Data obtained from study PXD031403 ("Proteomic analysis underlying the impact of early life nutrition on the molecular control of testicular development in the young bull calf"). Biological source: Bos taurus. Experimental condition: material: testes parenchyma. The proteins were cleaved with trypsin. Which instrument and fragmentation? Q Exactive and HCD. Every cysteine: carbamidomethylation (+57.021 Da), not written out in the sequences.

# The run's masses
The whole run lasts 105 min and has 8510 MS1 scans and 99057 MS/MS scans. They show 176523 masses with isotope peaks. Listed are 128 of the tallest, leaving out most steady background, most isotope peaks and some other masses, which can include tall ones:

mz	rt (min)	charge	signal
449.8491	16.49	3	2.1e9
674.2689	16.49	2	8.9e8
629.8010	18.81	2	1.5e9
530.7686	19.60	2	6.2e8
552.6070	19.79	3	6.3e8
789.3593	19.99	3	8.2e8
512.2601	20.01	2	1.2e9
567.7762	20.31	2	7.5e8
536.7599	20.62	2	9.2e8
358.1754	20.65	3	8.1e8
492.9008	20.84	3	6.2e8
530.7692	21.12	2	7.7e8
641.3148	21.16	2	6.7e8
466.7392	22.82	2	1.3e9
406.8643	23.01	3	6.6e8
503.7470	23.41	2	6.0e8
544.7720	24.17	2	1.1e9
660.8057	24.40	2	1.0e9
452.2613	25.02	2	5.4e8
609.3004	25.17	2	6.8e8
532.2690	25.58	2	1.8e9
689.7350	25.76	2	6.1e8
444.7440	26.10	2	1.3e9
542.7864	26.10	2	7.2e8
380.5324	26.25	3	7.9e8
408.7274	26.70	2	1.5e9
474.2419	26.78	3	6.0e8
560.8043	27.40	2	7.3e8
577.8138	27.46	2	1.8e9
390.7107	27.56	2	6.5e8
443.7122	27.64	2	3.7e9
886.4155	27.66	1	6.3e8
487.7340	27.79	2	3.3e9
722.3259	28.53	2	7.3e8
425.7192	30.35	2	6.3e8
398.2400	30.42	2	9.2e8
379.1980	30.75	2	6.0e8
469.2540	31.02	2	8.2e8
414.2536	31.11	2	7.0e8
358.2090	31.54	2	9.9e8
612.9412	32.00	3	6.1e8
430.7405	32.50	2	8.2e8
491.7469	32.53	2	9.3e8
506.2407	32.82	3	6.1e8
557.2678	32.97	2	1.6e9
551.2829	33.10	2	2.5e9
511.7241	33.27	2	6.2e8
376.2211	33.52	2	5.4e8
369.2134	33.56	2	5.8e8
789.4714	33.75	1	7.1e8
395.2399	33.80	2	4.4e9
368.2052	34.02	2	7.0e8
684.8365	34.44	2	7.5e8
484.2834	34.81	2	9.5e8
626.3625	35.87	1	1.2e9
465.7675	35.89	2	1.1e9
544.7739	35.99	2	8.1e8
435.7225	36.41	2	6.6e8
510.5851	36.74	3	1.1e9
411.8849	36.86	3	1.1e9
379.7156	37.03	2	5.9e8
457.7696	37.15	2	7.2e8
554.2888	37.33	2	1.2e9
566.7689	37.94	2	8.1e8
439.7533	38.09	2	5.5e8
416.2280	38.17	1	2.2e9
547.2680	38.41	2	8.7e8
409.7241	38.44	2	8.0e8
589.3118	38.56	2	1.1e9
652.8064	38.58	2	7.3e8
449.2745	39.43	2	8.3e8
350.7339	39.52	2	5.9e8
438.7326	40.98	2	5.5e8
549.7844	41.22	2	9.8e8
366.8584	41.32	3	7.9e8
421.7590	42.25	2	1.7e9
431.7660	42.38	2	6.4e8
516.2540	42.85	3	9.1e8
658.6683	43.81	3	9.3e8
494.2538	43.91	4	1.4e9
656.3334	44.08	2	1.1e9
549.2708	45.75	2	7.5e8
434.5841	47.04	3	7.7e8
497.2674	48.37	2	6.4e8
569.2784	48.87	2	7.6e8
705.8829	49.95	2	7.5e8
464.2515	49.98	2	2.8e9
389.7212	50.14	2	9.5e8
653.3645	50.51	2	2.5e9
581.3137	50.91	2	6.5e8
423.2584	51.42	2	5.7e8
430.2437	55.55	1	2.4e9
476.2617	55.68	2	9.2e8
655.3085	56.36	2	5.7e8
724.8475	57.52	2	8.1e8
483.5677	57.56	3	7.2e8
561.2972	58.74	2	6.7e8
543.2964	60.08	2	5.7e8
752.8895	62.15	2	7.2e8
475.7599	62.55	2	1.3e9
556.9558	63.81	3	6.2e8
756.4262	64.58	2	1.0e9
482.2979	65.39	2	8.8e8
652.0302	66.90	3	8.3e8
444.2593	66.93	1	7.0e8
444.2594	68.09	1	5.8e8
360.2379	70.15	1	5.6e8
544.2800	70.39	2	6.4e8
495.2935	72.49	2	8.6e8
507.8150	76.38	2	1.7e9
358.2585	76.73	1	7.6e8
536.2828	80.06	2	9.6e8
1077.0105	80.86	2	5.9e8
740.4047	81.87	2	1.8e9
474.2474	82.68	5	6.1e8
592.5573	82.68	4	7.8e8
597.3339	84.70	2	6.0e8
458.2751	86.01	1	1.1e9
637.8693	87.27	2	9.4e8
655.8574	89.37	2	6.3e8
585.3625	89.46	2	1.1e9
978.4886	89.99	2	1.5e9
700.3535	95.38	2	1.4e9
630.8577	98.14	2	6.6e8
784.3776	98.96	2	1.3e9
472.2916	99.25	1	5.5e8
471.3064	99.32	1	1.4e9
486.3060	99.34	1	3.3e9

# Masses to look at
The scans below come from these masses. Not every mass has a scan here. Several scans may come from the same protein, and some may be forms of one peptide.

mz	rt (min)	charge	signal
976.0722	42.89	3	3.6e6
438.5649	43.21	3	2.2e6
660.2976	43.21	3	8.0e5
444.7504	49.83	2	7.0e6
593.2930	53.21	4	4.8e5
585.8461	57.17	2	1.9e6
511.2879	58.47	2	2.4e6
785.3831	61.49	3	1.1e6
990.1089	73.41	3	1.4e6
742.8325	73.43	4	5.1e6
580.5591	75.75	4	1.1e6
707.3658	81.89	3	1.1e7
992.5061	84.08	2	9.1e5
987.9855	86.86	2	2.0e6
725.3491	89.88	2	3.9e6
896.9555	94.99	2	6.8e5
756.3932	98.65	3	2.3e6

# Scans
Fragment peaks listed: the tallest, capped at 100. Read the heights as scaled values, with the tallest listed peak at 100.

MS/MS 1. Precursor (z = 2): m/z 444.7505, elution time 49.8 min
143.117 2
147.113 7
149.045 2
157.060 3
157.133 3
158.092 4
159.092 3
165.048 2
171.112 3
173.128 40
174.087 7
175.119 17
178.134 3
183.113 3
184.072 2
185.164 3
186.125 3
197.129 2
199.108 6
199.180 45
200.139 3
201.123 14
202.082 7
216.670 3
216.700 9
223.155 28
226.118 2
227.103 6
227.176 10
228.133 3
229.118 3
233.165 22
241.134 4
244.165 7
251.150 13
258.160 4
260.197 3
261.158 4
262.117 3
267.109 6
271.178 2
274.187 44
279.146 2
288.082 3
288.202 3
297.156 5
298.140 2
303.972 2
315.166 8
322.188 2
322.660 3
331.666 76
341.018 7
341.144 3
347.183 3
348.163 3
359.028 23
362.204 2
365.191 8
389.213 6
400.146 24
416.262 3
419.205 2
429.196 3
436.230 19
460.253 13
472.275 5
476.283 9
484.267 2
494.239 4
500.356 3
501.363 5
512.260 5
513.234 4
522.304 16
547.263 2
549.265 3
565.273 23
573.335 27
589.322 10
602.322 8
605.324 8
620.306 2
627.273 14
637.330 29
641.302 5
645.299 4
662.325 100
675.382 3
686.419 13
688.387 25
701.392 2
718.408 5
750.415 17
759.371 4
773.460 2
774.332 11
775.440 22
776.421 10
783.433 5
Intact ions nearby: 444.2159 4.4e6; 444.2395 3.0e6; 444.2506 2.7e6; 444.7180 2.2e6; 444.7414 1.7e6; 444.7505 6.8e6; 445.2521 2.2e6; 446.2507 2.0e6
Candidates, best first:
- LLPENFR | very likely
What each peak is: 158.092 = y1-NH3, 175.119 = y1, 199.180 = a2, 227.176 = b2, 322.188 = y2, 322.660 = y5-H2O^2, 331.666 = y5^2, 341.144 = internal PEN, 419.205 = y3-NH3, 436.230 = y3, 547.263 = y4-H2O, 565.273 = y4, 645.299 = y5-NH3, 662.325 = y5

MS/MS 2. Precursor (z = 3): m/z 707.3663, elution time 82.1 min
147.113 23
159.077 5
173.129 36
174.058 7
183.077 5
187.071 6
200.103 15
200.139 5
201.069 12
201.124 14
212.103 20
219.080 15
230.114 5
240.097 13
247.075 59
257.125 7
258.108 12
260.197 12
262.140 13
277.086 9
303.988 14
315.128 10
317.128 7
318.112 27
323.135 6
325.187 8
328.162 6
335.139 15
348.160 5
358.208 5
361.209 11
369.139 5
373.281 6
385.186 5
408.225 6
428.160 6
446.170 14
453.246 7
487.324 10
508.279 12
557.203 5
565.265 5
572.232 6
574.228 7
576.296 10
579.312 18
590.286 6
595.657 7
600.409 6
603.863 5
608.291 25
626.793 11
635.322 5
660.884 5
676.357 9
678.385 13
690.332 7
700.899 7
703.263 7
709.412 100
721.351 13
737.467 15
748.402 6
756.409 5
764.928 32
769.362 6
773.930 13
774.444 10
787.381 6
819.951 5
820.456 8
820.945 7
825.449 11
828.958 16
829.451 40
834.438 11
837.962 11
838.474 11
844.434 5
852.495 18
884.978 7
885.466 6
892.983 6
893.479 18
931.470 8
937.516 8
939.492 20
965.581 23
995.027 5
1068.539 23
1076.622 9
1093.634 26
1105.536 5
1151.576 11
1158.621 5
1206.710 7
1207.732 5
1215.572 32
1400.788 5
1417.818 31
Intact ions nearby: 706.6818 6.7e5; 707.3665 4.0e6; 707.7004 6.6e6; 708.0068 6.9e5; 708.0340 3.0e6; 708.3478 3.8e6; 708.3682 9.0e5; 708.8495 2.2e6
Candidates, best first:
- MDAQQEPNIQLDHLNLLK | near certain
What each peak is: 147.113 = y1, 159.077 = internal DA-CO, 187.071 = internal DA, 200.103 = internal AQ, 212.103 = internal PN, 219.080 = a2, 230.114 = internal QE-CO, 240.097 = internal QE-H2O, 247.075 = b2, 257.125 = internal QQ, 258.108 = internal QE, 260.197 = y2, 315.128 = internal DAQ, 318.112 = b3, 325.187 = internal PNI, 328.162 = internal AQQ, 373.281 = y3, 428.160 = b4-H2O, 446.170 = b4, 453.246 = internal PNIQ, 487.324 = y4, 557.203 = b5-NH3, 574.228 = b5, 600.409 = y5, 603.863 = y10^2, 660.884 = y11^2, 700.899 = y12-NH3^2, 709.412 = y12^2, 737.467 = y6, 764.928 = y13-H2O^2, 773.930 = y13^2, 828.958 = y14-H2O^2, 829.451 = y14-NH3^2, 837.962 = y14^2, 852.495 = y7, 892.983 = y15-H2O^2, 893.479 = y15-NH3^2, 937.516 = y16^2, 965.581 = y8, 995.027 = y17^2, 1093.634 = y9, 1206.710 = y10, 1400.788 = y12-NH3, 1417.818 = y12
Probably co-isolated: TVM[Oxidation]ENFVAFVDK/2 at m/z 708.35, with 201.124 = b2, 262.140 = y2, 348.160 = b3, 361.209 = y3, 508.279 = y4, 579.312 = y5, 678.385 = y6, 825.449 = y7, 939.492 = y8, 1068.539 = y9, 1215.572 = y10

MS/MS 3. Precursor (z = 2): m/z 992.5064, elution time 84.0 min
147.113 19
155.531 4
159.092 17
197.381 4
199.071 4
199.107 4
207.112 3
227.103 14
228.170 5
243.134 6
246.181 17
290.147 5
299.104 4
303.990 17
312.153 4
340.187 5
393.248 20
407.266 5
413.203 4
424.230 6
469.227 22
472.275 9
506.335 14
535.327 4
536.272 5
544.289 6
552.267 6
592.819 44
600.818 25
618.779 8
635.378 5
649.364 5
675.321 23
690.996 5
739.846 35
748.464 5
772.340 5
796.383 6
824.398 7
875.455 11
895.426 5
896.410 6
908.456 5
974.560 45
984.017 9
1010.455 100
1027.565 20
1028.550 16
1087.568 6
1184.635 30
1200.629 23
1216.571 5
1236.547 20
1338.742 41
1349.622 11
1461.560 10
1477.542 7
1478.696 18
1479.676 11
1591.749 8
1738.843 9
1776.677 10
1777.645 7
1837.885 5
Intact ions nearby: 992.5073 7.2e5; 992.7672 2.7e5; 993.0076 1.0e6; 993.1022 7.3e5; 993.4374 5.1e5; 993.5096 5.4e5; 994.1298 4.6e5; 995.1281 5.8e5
Candidates, best first:
- [Acetyl]-AGPRPSSEADPEIELFVK | near certain
What each peak is: 147.113 = y1, 199.107 = internal PE-CO, 227.103 = internal PE, 228.170 = y2-H2O, 243.134 = internal EI, 246.181 = y2, 340.187 = internal PEI, 393.248 = y3, 424.230 = b4, 469.227 = internal PEIE, 506.335 = y4, 618.779 = b12^2, 635.378 = y5, 675.321 = b13^2, 739.846 = b14^2, 748.464 = y6, 796.383 = b15^2, 824.398 = b8, 895.426 = b9, 974.560 = y8, 1010.455 = b10, 1236.547 = b12, 1349.622 = b13, 1478.696 = b14, 1591.749 = b15, 1738.843 = b16, 1837.885 = b17

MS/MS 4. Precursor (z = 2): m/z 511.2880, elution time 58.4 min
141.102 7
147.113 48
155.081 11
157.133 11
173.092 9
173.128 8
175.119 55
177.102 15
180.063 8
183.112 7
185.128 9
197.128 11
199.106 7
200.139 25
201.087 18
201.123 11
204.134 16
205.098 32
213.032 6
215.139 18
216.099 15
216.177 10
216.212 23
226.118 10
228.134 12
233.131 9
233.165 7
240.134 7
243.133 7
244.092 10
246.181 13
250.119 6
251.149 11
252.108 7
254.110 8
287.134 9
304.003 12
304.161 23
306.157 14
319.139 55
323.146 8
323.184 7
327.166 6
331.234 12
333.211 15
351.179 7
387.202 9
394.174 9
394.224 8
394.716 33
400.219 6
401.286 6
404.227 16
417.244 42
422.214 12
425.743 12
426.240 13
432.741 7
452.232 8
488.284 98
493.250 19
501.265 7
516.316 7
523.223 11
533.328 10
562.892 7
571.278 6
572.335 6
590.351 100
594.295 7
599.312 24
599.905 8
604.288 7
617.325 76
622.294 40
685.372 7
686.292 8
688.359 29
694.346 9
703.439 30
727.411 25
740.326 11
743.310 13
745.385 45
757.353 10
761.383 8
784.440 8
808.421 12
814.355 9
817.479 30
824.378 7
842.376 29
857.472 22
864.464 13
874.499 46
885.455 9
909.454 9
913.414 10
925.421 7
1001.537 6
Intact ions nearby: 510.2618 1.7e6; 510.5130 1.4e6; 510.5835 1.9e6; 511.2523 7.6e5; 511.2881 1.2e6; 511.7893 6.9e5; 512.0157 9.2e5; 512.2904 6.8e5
Candidates, best first:
- FGNIGSLSVK | near certain
What each peak is: 147.113 = y1, 177.102 = a2, 205.098 = b2, 246.181 = y2, 319.139 = b3, 333.211 = y3, 533.328 = y5, 572.335 = y6-H2O, 590.351 = y6, 703.439 = y7, 817.479 = y8, 857.472 = y9-NH3, 874.499 = y9
Probably co-isolated: VGGHAAEYGAEALER/3 at m/z 510.58, with 175.119 = y1, 304.161 = y2, 351.179 = b4, 417.244 = y3, 422.214 = b5, 488.284 = y4, 493.250 = b6, 617.325 = y5, 622.294 = b7, 688.359 = y6, 745.385 = y7, 842.376 = b9, 913.414 = b10

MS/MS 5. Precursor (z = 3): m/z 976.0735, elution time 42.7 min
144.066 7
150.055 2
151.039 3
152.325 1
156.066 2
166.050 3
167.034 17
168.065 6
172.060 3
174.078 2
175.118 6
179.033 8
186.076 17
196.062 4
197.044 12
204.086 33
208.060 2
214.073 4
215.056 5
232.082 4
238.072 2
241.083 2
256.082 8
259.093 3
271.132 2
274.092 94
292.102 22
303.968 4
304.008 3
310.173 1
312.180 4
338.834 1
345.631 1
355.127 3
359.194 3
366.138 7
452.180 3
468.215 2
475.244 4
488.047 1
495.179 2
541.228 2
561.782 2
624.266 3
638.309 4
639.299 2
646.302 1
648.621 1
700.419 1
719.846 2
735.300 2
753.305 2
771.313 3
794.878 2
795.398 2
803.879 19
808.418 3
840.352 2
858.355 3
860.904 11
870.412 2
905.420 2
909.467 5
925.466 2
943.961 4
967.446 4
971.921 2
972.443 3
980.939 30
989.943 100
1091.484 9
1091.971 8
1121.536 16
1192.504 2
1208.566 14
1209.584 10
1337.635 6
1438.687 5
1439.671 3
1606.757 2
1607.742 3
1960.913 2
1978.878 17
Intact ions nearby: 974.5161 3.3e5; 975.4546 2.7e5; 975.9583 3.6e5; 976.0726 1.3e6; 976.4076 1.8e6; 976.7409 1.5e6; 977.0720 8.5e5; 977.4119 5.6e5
Candidates, best first:
- EENPATESPDTGLYYHR, carrying O-linked sugar of composition HexNAc1Hex1NeuAc2 (+947.323 Da) at an undetermined site | very likely
What each peak is: 144.066 = ox HexNAc fragment, 168.065 = ox HexNAc-2H2O, 175.118 = y1, 186.076 = ox HexNAc-H2O, 204.086 = ox HexNAc, 241.083 = b2-H2O, 259.093 = b2, 274.092 = ox NeuAc-H2O, 292.102 = ox NeuAc, 312.180 = y2, 355.127 = b3-H2O, 366.138 = ox HexHexNAc, 452.180 = b4-H2O, 475.244 = y3, 541.228 = b5, 624.266 = b6-H2O, 638.309 = y4, 719.846 = y12^2, 753.305 = b7-H2O, 771.313 = b7, 794.878 = y14-H2O^2, 803.879 = y14^2, 808.418 = y6, 840.352 = b8-H2O, 858.355 = b8, 860.904 = y15^2, 909.467 = y7, 989.943 = Y0^2, 1091.484 = Y1^2, 1121.536 = y9, 1208.566 = y10, 1337.635 = y11, 1438.687 = y12, 1606.757 = y14, 1978.878 = Y0

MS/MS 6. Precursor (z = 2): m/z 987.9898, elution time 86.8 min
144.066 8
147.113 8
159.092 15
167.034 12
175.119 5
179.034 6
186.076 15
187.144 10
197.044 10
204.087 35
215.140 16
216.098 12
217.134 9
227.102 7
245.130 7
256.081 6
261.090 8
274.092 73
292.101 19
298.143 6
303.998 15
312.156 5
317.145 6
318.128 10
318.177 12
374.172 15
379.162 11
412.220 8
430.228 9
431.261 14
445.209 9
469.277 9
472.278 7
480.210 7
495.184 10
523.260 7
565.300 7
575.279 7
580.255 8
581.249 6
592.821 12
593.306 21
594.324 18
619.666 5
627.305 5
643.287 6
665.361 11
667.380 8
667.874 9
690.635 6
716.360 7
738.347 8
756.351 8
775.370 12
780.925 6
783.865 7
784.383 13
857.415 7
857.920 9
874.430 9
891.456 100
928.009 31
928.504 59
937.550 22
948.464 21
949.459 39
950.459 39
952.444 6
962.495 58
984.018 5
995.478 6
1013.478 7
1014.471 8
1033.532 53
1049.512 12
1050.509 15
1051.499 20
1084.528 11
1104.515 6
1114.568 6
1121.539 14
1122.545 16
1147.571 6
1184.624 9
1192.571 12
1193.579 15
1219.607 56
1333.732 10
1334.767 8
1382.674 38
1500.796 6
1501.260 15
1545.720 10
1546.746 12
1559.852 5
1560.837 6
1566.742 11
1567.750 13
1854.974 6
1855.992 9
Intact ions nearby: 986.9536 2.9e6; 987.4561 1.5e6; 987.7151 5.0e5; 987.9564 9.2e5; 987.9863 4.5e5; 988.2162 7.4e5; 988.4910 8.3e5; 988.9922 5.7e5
Candidates, best first:
- LTSQYYWAAPEAYLGNK | very likely
What each peak is: 147.113 = y1, 159.092 = W immonium, 187.144 = a2, 215.140 = b2, 317.145 = internal TSQ, 318.177 = y3, 379.162 = internal SQY, 412.220 = b4-H2O, 430.228 = b4, 431.261 = y4, 480.210 = internal TSQY, 575.279 = b5-H2O, 594.324 = y5, 665.361 = y6, 738.347 = b6-H2O, 756.351 = b6, 874.430 = y8-NH3, 891.456 = y8, 962.495 = y9, 1013.478 = b8, 1033.532 = y10, 1219.607 = y11, 1382.674 = y12

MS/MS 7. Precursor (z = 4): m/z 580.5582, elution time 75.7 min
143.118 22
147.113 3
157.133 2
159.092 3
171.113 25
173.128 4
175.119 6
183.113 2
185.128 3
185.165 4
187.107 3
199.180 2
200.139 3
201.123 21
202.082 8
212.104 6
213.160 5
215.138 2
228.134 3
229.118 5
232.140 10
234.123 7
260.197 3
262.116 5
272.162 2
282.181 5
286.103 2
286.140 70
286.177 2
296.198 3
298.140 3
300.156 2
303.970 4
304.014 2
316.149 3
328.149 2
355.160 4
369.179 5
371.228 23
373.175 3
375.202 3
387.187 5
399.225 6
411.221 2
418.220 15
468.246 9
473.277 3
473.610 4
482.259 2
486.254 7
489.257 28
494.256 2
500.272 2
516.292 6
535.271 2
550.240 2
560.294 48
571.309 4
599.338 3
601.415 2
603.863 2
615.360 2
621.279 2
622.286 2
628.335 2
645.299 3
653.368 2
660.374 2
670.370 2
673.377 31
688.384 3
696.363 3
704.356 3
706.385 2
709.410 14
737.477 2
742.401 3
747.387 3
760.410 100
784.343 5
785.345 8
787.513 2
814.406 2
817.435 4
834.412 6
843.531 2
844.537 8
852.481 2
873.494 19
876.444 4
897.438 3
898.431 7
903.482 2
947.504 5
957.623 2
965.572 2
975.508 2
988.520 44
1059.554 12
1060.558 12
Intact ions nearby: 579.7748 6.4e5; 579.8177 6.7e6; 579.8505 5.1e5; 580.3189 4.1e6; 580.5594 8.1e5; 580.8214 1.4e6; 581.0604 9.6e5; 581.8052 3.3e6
Compared with scan 2, this peptide measures about 199.13 Da heavier. The peaks in common include scan 2's y1, y2, y6, y8, y10^2 and y12^2. Shifted by that mass: that scan's b4 to 645.299 (b6 here).
Candidates, best first:
- AKMDAQQEPNIQLDHLNLLK | very likely
What each peak is: 147.113 = y1, 183.113 = b2-NH3, 200.139 = b2, 260.197 = y2, 387.187 = b7^2, 473.277 = y12^3, 473.610 = y12^3+i, 516.292 = y13^3, 603.863 = y10^2, 645.299 = b6, 709.410 = y12^2, 737.477 = y6, 965.572 = y8
Probably co-isolated: VADISLAAWGR/2 at m/z 579.82, with 171.113 = b2, 175.119 = y1, 232.140 = y2, 286.140 = b3, 399.225 = b4, 418.220 = y3, 486.254 = b5, 489.257 = y4, 560.294 = y5, 599.338 = b6, 673.377 = y6, 760.410 = y7, 873.494 = y8, 988.520 = y9, 1059.554 = y10

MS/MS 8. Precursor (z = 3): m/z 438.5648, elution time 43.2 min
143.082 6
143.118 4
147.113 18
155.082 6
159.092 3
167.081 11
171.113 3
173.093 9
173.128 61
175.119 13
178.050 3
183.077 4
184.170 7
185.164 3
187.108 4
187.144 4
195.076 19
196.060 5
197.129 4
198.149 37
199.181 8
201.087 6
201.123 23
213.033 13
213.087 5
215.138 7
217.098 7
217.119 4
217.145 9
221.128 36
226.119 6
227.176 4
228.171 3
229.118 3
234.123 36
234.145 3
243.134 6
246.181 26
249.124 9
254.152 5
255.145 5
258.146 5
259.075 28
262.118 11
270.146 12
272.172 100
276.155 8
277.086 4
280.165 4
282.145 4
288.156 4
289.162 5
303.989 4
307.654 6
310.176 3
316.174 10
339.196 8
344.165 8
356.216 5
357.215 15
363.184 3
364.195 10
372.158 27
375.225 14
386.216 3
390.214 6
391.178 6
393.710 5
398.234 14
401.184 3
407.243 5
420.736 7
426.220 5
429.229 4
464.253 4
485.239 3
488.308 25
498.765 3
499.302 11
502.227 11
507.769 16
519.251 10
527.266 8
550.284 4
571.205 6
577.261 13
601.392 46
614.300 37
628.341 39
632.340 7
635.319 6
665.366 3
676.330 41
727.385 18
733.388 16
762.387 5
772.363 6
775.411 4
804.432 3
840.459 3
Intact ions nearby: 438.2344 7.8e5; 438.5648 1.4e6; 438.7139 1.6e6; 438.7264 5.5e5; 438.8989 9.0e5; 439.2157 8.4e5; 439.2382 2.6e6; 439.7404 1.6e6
Candidates, best first:
- EAVSSLLSTHNR | very likely
What each peak is: 173.093 = a2, 175.119 = y1, 183.077 = b2-H2O, 201.087 = b2, 282.145 = b3-H2O, 289.162 = y2, 307.654 = y5^2, 364.195 = y6^2, 420.736 = y7^2, 426.220 = y3, 464.253 = y8^2, 498.765 = y9-H2O^2, 507.769 = y9^2, 527.266 = y4, 614.300 = y5, 727.385 = y6, 840.459 = y7

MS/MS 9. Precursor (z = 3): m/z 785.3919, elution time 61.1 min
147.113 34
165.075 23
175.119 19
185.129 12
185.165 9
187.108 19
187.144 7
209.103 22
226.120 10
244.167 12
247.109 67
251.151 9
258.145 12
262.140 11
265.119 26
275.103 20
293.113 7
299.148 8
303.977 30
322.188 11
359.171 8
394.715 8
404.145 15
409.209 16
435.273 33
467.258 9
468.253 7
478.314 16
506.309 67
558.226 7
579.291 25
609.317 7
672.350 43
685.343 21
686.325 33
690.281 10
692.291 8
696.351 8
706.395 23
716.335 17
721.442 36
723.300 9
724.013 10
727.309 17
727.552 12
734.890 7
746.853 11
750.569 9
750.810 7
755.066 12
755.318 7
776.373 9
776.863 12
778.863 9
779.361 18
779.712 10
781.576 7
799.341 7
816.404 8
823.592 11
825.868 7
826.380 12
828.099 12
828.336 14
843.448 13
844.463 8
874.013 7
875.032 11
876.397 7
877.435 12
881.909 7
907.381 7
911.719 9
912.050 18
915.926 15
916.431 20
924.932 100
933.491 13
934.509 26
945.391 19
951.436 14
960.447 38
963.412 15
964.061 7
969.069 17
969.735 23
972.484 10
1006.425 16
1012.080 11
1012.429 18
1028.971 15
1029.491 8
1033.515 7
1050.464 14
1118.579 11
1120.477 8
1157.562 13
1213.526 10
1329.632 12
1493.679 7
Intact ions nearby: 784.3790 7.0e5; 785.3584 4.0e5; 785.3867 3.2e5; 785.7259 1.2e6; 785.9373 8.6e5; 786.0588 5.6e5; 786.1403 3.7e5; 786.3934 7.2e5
Candidates, best first:
- ALLHAPTGTYGDGQEHSISMIR | near certain
What each peak is: 175.119 = y1, 185.129 = b2, 322.188 = internal LHA, 435.273 = b4, 478.314 = a5, 506.309 = b5, 579.291 = y10^2, 686.325 = y19^3, 706.395 = y6, 724.013 = y20^3, 746.853 = y13^2, 779.712 = precursor-NH3^3, 825.868 = y15^2, 843.448 = y7, 844.463 = b9-H2O, 876.397 = y16^2, 915.926 = b18-H2O^2, 916.431 = b18-NH3^2, 924.932 = b18^2, 951.436 = y18-H2O^2, 960.447 = y18^2, 972.484 = y8, 1028.971 = y19^2, 1157.562 = y10, 1329.632 = y12, 1493.679 = b15-H2O

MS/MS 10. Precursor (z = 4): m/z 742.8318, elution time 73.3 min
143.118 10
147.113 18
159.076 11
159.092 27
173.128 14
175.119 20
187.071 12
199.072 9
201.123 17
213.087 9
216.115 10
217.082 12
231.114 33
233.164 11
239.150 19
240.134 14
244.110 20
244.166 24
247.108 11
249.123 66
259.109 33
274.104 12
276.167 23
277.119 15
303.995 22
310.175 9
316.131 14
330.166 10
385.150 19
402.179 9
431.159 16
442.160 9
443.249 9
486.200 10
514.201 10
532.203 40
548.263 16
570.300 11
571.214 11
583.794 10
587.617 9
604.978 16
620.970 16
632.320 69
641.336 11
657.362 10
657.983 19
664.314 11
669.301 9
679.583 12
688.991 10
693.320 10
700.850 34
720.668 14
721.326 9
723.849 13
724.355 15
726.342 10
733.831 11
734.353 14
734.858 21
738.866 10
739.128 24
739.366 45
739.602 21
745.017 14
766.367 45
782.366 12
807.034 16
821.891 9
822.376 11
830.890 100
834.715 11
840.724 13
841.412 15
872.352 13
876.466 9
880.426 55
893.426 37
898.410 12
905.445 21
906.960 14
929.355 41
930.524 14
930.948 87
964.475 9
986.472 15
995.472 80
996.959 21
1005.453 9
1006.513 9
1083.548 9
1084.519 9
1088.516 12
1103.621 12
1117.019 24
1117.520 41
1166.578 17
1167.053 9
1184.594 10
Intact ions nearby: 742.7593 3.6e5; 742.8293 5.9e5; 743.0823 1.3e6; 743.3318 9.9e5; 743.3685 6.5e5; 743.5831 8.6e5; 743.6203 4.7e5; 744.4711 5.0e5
Candidates, best first:
- EFGDTGEGWETVEMHPAYTEEELRR | near certain
What each peak is: 159.076 = internal TG, 159.092 = W immonium, 173.128 = internal TV-CO, 175.119 = y1, 187.071 = internal GE, 199.072 = internal DT-H2O, 201.123 = internal TV, 216.115 = internal GW-CO, 217.082 = internal DT, 244.110 = internal GW, 249.123 = a2, 259.109 = b2-H2O, 274.104 = internal GDT, 277.119 = b2, 316.131 = b3-H2O, 330.166 = internal ETV, 431.159 = b4-H2O, 532.203 = b5-H2O, 583.794 = y9^2, 620.970 = y15^3, 632.320 = y10^2, 700.850 = y11^2, 745.017 = y18^3, 766.367 = y12^2, 807.034 = y20^3, 821.891 = y13-H2O^2, 822.376 = y13-NH3^2, 830.890 = y13^2, 840.724 = y21^3, 880.426 = y14^2, 930.948 = y15^2, 986.472 = y16-H2O^2, 995.472 = y16^2, 1088.516 = y17^2, 1117.019 = y18^2, 1117.520 = y18^2+i, 1166.578 = y9

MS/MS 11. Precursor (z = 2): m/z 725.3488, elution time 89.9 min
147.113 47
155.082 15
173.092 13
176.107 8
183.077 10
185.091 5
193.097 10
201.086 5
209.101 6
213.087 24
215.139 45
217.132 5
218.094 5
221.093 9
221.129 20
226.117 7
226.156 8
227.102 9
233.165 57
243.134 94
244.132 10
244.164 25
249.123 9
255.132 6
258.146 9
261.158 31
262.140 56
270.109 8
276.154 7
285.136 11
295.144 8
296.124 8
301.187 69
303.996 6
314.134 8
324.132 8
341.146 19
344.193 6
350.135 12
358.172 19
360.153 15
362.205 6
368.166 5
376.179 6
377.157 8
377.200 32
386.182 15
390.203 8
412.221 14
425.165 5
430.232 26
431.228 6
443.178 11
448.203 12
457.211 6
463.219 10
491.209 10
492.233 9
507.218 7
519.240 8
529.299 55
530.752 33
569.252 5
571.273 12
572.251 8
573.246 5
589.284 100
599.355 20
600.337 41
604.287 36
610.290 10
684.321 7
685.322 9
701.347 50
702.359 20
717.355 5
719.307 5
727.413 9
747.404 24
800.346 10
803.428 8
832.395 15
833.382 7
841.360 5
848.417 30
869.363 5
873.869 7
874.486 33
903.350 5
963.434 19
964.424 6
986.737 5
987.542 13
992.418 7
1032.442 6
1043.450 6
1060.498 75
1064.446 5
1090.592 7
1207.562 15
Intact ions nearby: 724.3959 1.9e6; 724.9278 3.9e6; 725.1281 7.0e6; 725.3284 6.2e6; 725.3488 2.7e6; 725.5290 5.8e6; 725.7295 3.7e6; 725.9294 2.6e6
Candidates, best first:
- LEFPDFPIDDNK | near certain
What each peak is: 147.113 = y1, 215.139 = a2, 243.134 = b2, 244.132 = y2-NH3, 261.158 = y2, 358.172 = y3-H2O, 362.205 = a3, 376.179 = y3, 390.203 = b3, 457.211 = internal PDFP, 491.209 = y4, 530.752 = y9^2, 604.287 = y5, 684.321 = y6-NH3, 685.322 = internal PDFPID, 701.347 = y6, 848.417 = y7, 963.434 = y8, 1060.498 = y9, 1207.562 = y10
Probably co-isolated: GYELLFQPEVVR/2 at m/z 725.39, with 221.093 = b2, 350.135 = b3, 463.219 = b4, 599.355 = y5, 727.413 = y6

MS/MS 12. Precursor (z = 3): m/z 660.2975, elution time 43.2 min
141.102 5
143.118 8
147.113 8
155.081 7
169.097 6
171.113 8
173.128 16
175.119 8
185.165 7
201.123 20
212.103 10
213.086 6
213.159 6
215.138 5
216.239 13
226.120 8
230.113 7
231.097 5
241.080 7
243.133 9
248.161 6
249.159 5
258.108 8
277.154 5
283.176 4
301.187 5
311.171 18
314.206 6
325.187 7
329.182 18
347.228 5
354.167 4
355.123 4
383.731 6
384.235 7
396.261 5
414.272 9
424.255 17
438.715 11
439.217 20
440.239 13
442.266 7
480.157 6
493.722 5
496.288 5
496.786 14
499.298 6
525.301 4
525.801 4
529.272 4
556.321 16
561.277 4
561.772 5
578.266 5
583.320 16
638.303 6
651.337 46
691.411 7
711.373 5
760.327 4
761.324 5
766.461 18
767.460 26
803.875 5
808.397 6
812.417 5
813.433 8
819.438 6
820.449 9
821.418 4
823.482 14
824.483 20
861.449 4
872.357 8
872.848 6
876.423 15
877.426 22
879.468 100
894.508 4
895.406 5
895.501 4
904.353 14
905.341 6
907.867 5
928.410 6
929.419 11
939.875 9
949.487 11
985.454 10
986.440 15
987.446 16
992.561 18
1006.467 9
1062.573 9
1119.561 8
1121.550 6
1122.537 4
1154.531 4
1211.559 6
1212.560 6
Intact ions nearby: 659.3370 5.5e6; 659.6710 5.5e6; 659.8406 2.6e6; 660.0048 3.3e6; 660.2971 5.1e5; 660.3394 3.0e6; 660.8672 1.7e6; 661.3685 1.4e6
Candidates, best first:
- EENPATESPDTGLYYHR | very likely
What each peak is: 175.119 = y1, 231.097 = a2, 241.080 = b2-H2O, 355.123 = b3-H2O, 561.277 = y9^2, 638.303 = y4, 803.875 = y14^2, 808.397 = y6, 1006.467 = y8-H2O, 1121.550 = y9
Probably co-isolated: SGDRGETGPAGPAGPIGPVGAR/3 at m/z 659.34, with 499.298 = y5, 556.321 = y6, 766.461 = y8, 823.482 = y9, 894.508 = y10, 928.410 = b10

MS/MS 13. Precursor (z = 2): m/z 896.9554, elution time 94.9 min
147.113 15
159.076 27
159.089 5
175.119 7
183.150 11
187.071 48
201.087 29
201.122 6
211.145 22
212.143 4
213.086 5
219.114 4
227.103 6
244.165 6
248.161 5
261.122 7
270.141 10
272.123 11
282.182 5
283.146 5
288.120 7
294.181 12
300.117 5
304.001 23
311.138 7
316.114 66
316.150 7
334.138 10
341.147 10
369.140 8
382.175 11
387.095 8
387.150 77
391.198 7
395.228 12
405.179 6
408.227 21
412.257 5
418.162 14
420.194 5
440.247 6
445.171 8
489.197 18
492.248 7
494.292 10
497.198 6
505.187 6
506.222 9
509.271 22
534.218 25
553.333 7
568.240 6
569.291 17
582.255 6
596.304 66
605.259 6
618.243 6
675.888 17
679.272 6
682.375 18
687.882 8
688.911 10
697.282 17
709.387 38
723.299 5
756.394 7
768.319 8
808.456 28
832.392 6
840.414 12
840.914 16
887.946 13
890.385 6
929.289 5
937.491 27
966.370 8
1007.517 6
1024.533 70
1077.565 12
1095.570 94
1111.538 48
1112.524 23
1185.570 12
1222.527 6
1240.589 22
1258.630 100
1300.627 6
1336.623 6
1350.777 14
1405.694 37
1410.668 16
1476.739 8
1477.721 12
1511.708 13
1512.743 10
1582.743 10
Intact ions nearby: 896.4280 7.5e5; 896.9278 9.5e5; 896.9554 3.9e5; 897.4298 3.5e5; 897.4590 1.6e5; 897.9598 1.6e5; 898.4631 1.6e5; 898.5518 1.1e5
Candidates, best first:
- LPATGLEPEEFDVFTK | near certain
What each peak is: 147.113 = y1, 183.150 = a2, 211.145 = b2, 248.161 = y2, 282.182 = b3, 395.228 = y3, 412.257 = a5, 440.247 = b5, 494.292 = y4, 553.333 = b6, 682.375 = b7, 756.394 = y6, 840.414 = y15^2, 840.914 = y15^2+i, 887.946 = precursor-H2O^2, 1111.538 = y9, 1240.589 = y10, 1336.623 = y11-NH3, 1410.668 = y12, 1511.708 = y13, 1582.743 = y14
Probably co-isolated: DAEAFYASEVLSTNFK/2 at m/z 896.43, with 187.071 = b2, 294.181 = y2, 316.114 = b3, 387.150 = b4, 509.271 = y4, 534.218 = b5, 596.304 = y5, 697.282 = b6, 709.387 = y6, 768.319 = b7, 808.456 = y7, 937.491 = y8, 1024.533 = y9, 1095.570 = y10, 1258.630 = y11, 1405.694 = y12, 1476.739 = y13

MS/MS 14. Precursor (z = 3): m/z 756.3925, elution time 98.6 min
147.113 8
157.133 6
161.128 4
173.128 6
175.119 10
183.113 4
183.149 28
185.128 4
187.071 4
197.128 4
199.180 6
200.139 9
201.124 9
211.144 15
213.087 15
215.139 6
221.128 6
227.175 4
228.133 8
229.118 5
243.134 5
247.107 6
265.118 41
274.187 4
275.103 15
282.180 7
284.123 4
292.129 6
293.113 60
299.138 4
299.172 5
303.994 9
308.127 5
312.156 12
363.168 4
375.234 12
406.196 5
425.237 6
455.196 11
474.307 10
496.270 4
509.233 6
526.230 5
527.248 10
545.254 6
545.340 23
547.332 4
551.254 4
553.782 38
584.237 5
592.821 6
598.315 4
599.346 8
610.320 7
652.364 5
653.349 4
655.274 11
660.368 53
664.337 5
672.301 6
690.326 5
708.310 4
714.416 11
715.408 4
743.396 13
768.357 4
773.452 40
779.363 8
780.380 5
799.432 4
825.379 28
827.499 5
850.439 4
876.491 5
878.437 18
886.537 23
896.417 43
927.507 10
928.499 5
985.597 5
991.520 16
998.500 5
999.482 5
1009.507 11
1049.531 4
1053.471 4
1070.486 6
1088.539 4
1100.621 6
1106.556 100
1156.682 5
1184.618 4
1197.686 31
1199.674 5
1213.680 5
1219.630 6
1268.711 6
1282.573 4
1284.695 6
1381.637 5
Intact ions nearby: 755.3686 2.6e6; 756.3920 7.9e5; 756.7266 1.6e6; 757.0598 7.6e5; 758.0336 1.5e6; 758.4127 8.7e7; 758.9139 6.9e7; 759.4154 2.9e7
Candidates, best first:
- GTTEGVYYQAPDVLLDAVTVR | near certain
What each peak is: 175.119 = y1, 274.187 = y2, 284.123 = internal APD, 312.156 = internal PDV, 363.168 = internal YQA, 375.234 = y3, 425.237 = internal PDVL, 455.196 = internal YYQ, 474.307 = y4, 526.230 = internal YYQA, 527.248 = b6-H2O, 545.254 = b6, 545.340 = y5, 599.346 = y11^2, 653.349 = internal PDVLLD, 660.368 = y6, 708.310 = b7, 773.452 = y7, 886.537 = y8, 985.597 = y9, 1053.471 = b10-NH3, 1070.486 = b10, 1100.621 = y10, 1197.686 = y11, 1268.711 = y12, 1282.573 = b12, 1381.637 = b13

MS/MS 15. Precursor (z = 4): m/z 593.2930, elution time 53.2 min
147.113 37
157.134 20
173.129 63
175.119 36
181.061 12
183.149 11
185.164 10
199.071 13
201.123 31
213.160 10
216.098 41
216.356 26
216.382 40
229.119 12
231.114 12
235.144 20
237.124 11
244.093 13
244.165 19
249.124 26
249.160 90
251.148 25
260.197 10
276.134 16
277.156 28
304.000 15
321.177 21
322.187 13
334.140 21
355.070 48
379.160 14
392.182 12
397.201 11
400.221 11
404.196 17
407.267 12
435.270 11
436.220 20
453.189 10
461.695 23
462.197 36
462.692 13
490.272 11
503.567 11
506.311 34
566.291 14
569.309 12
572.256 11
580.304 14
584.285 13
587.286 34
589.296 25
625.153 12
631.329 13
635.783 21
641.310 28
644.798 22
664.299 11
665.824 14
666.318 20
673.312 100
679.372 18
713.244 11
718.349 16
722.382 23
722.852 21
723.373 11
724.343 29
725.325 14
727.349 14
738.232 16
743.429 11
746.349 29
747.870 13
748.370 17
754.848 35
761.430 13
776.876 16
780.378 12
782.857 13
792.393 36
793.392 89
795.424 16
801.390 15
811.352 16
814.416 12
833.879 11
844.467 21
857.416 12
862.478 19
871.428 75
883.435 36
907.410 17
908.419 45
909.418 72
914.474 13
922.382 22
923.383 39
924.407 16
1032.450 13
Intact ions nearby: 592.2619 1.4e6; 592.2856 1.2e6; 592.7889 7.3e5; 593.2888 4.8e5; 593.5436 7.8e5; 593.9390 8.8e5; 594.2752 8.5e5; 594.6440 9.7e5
Compared with scan 9, the neutral mass is about 15.99 Da heavier. The peaks in common include scan 9's b4, b5 and y1. Shifted by that mass, divided by the ion's charge: scan 9's y6 to 722.382, y10^2 to 587.286, y13^2 to 754.848, y15^2 to 833.879.
Candidates, best first:
- ALLHAPTGTYGDGQEHSISM[Oxidation]IR | very likely
What each peak is: 157.134 = a2, 175.119 = y1, 435.270 = b4, 503.567 = y13^3, 506.311 = b5, 587.286 = y10^2, 641.310 = y12-CH4SO^2, 644.798 = y11^2, 664.299 = y12-H2O^2, 673.312 = y12^2, 722.382 = y6, 743.429 = b8-H2O, 754.848 = y13^2, 761.430 = b8, 833.879 = y15^2, 844.467 = b9-H2O, 862.478 = b9, 924.407 = y17-NH3^2
Probably co-isolated: YLDPEYIDR/2 at m/z 592.29, with 277.156 = b2, 392.182 = b3, 566.291 = y4, 792.393 = y6, 907.410 = y7

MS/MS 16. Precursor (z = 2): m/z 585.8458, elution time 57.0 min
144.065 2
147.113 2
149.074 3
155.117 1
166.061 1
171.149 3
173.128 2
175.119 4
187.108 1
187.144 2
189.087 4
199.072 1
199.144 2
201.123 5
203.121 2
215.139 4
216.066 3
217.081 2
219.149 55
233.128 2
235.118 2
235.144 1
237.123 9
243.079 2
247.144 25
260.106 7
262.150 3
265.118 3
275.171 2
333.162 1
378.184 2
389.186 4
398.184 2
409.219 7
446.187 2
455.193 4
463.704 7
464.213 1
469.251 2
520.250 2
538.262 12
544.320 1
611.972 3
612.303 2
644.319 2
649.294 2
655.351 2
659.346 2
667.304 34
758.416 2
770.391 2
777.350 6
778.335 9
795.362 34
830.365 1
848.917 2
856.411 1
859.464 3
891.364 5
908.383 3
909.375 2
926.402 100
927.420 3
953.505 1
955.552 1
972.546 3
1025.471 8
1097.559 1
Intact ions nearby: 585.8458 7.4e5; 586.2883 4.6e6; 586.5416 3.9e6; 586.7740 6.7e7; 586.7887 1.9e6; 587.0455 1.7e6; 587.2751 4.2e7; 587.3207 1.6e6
Candidates, best first:
- VVLTVDGNVVR | very likely
What each peak is: 171.149 = a2, 175.119 = y1, 199.144 = b2, 544.320 = y5, 659.346 = y6, 758.416 = y7, 859.464 = y8, 972.546 = y9
Probably co-isolated: FVMQEEFSR/2 at m/z 586.77, with 247.144 = b2, 262.150 = y2, 378.184 = b3, 409.219 = y3, 538.262 = y4, 667.304 = y5, 795.362 = y6, 926.402 = y7, 1025.471 = y8

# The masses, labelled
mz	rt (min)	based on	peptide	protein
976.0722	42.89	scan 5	EENPATESPDTGLYYHR and O-linked sugar of composition HexNAc1Hex1NeuAc2 (+947.323 Da), position not fixed by the fragments	NUCB1
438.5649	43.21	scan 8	EAVSSLLSTHNR	LAMA1
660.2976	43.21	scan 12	EENPATESPDTGLYYHR	NUCB1
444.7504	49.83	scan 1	LLPENFR	LAMA1
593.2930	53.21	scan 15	ALLHAPTGTYGDGQEHSISM[Oxidation]IR	LAMA1
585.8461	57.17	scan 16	VVLTVDGNVVR	LAMA1
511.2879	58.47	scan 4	FGNIGSLSVK	LAMA1
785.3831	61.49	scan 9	ALLHAPTGTYGDGQEHSISMIR	LAMA1
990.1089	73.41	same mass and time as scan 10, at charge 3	EFGDTGEGWETVEMHPAYTEEELRR	a variant or close relative of NUCB1
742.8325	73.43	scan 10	EFGDTGEGWETVEMHPAYTEEELRR	a variant or close relative of NUCB1
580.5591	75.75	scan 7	AKMDAQQEPNIQLDHLNLLK	NUCB1
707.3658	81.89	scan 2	MDAQQEPNIQLDHLNLLK	NUCB1
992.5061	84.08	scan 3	[Acetyl]-AGPRPSSEADPEIELFVK	CLIC2
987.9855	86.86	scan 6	LTSQYYWAAPEAYLGNK	LAMA1
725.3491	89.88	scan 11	LEFPDFPIDDNK	LAMA1
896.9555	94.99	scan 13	LPATGLEPEEFDVFTK	BMP2K
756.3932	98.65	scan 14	GTTEGVYYQAPDVLLDAVTVR	LAMA1

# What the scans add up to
- Scans 1, 4, 6, 8, 9, 11, 14, 15 and 16: 8 peptides of Basement membrane-specific heparan sulfate proteoglycan core protein (LAMA1, F1MEG3). These scans cover residues 567-583, 644-650, 1192-1212, 1752-1763, 2193-2204, 2213-2222, 2572-2593 and 3003-3013 of its 3089 residues.
- Scans 2, 5, 7, 10 and 12: 4 peptides of Nucleobindin-1 (NUCB1, Q0P569) or of its close relatives.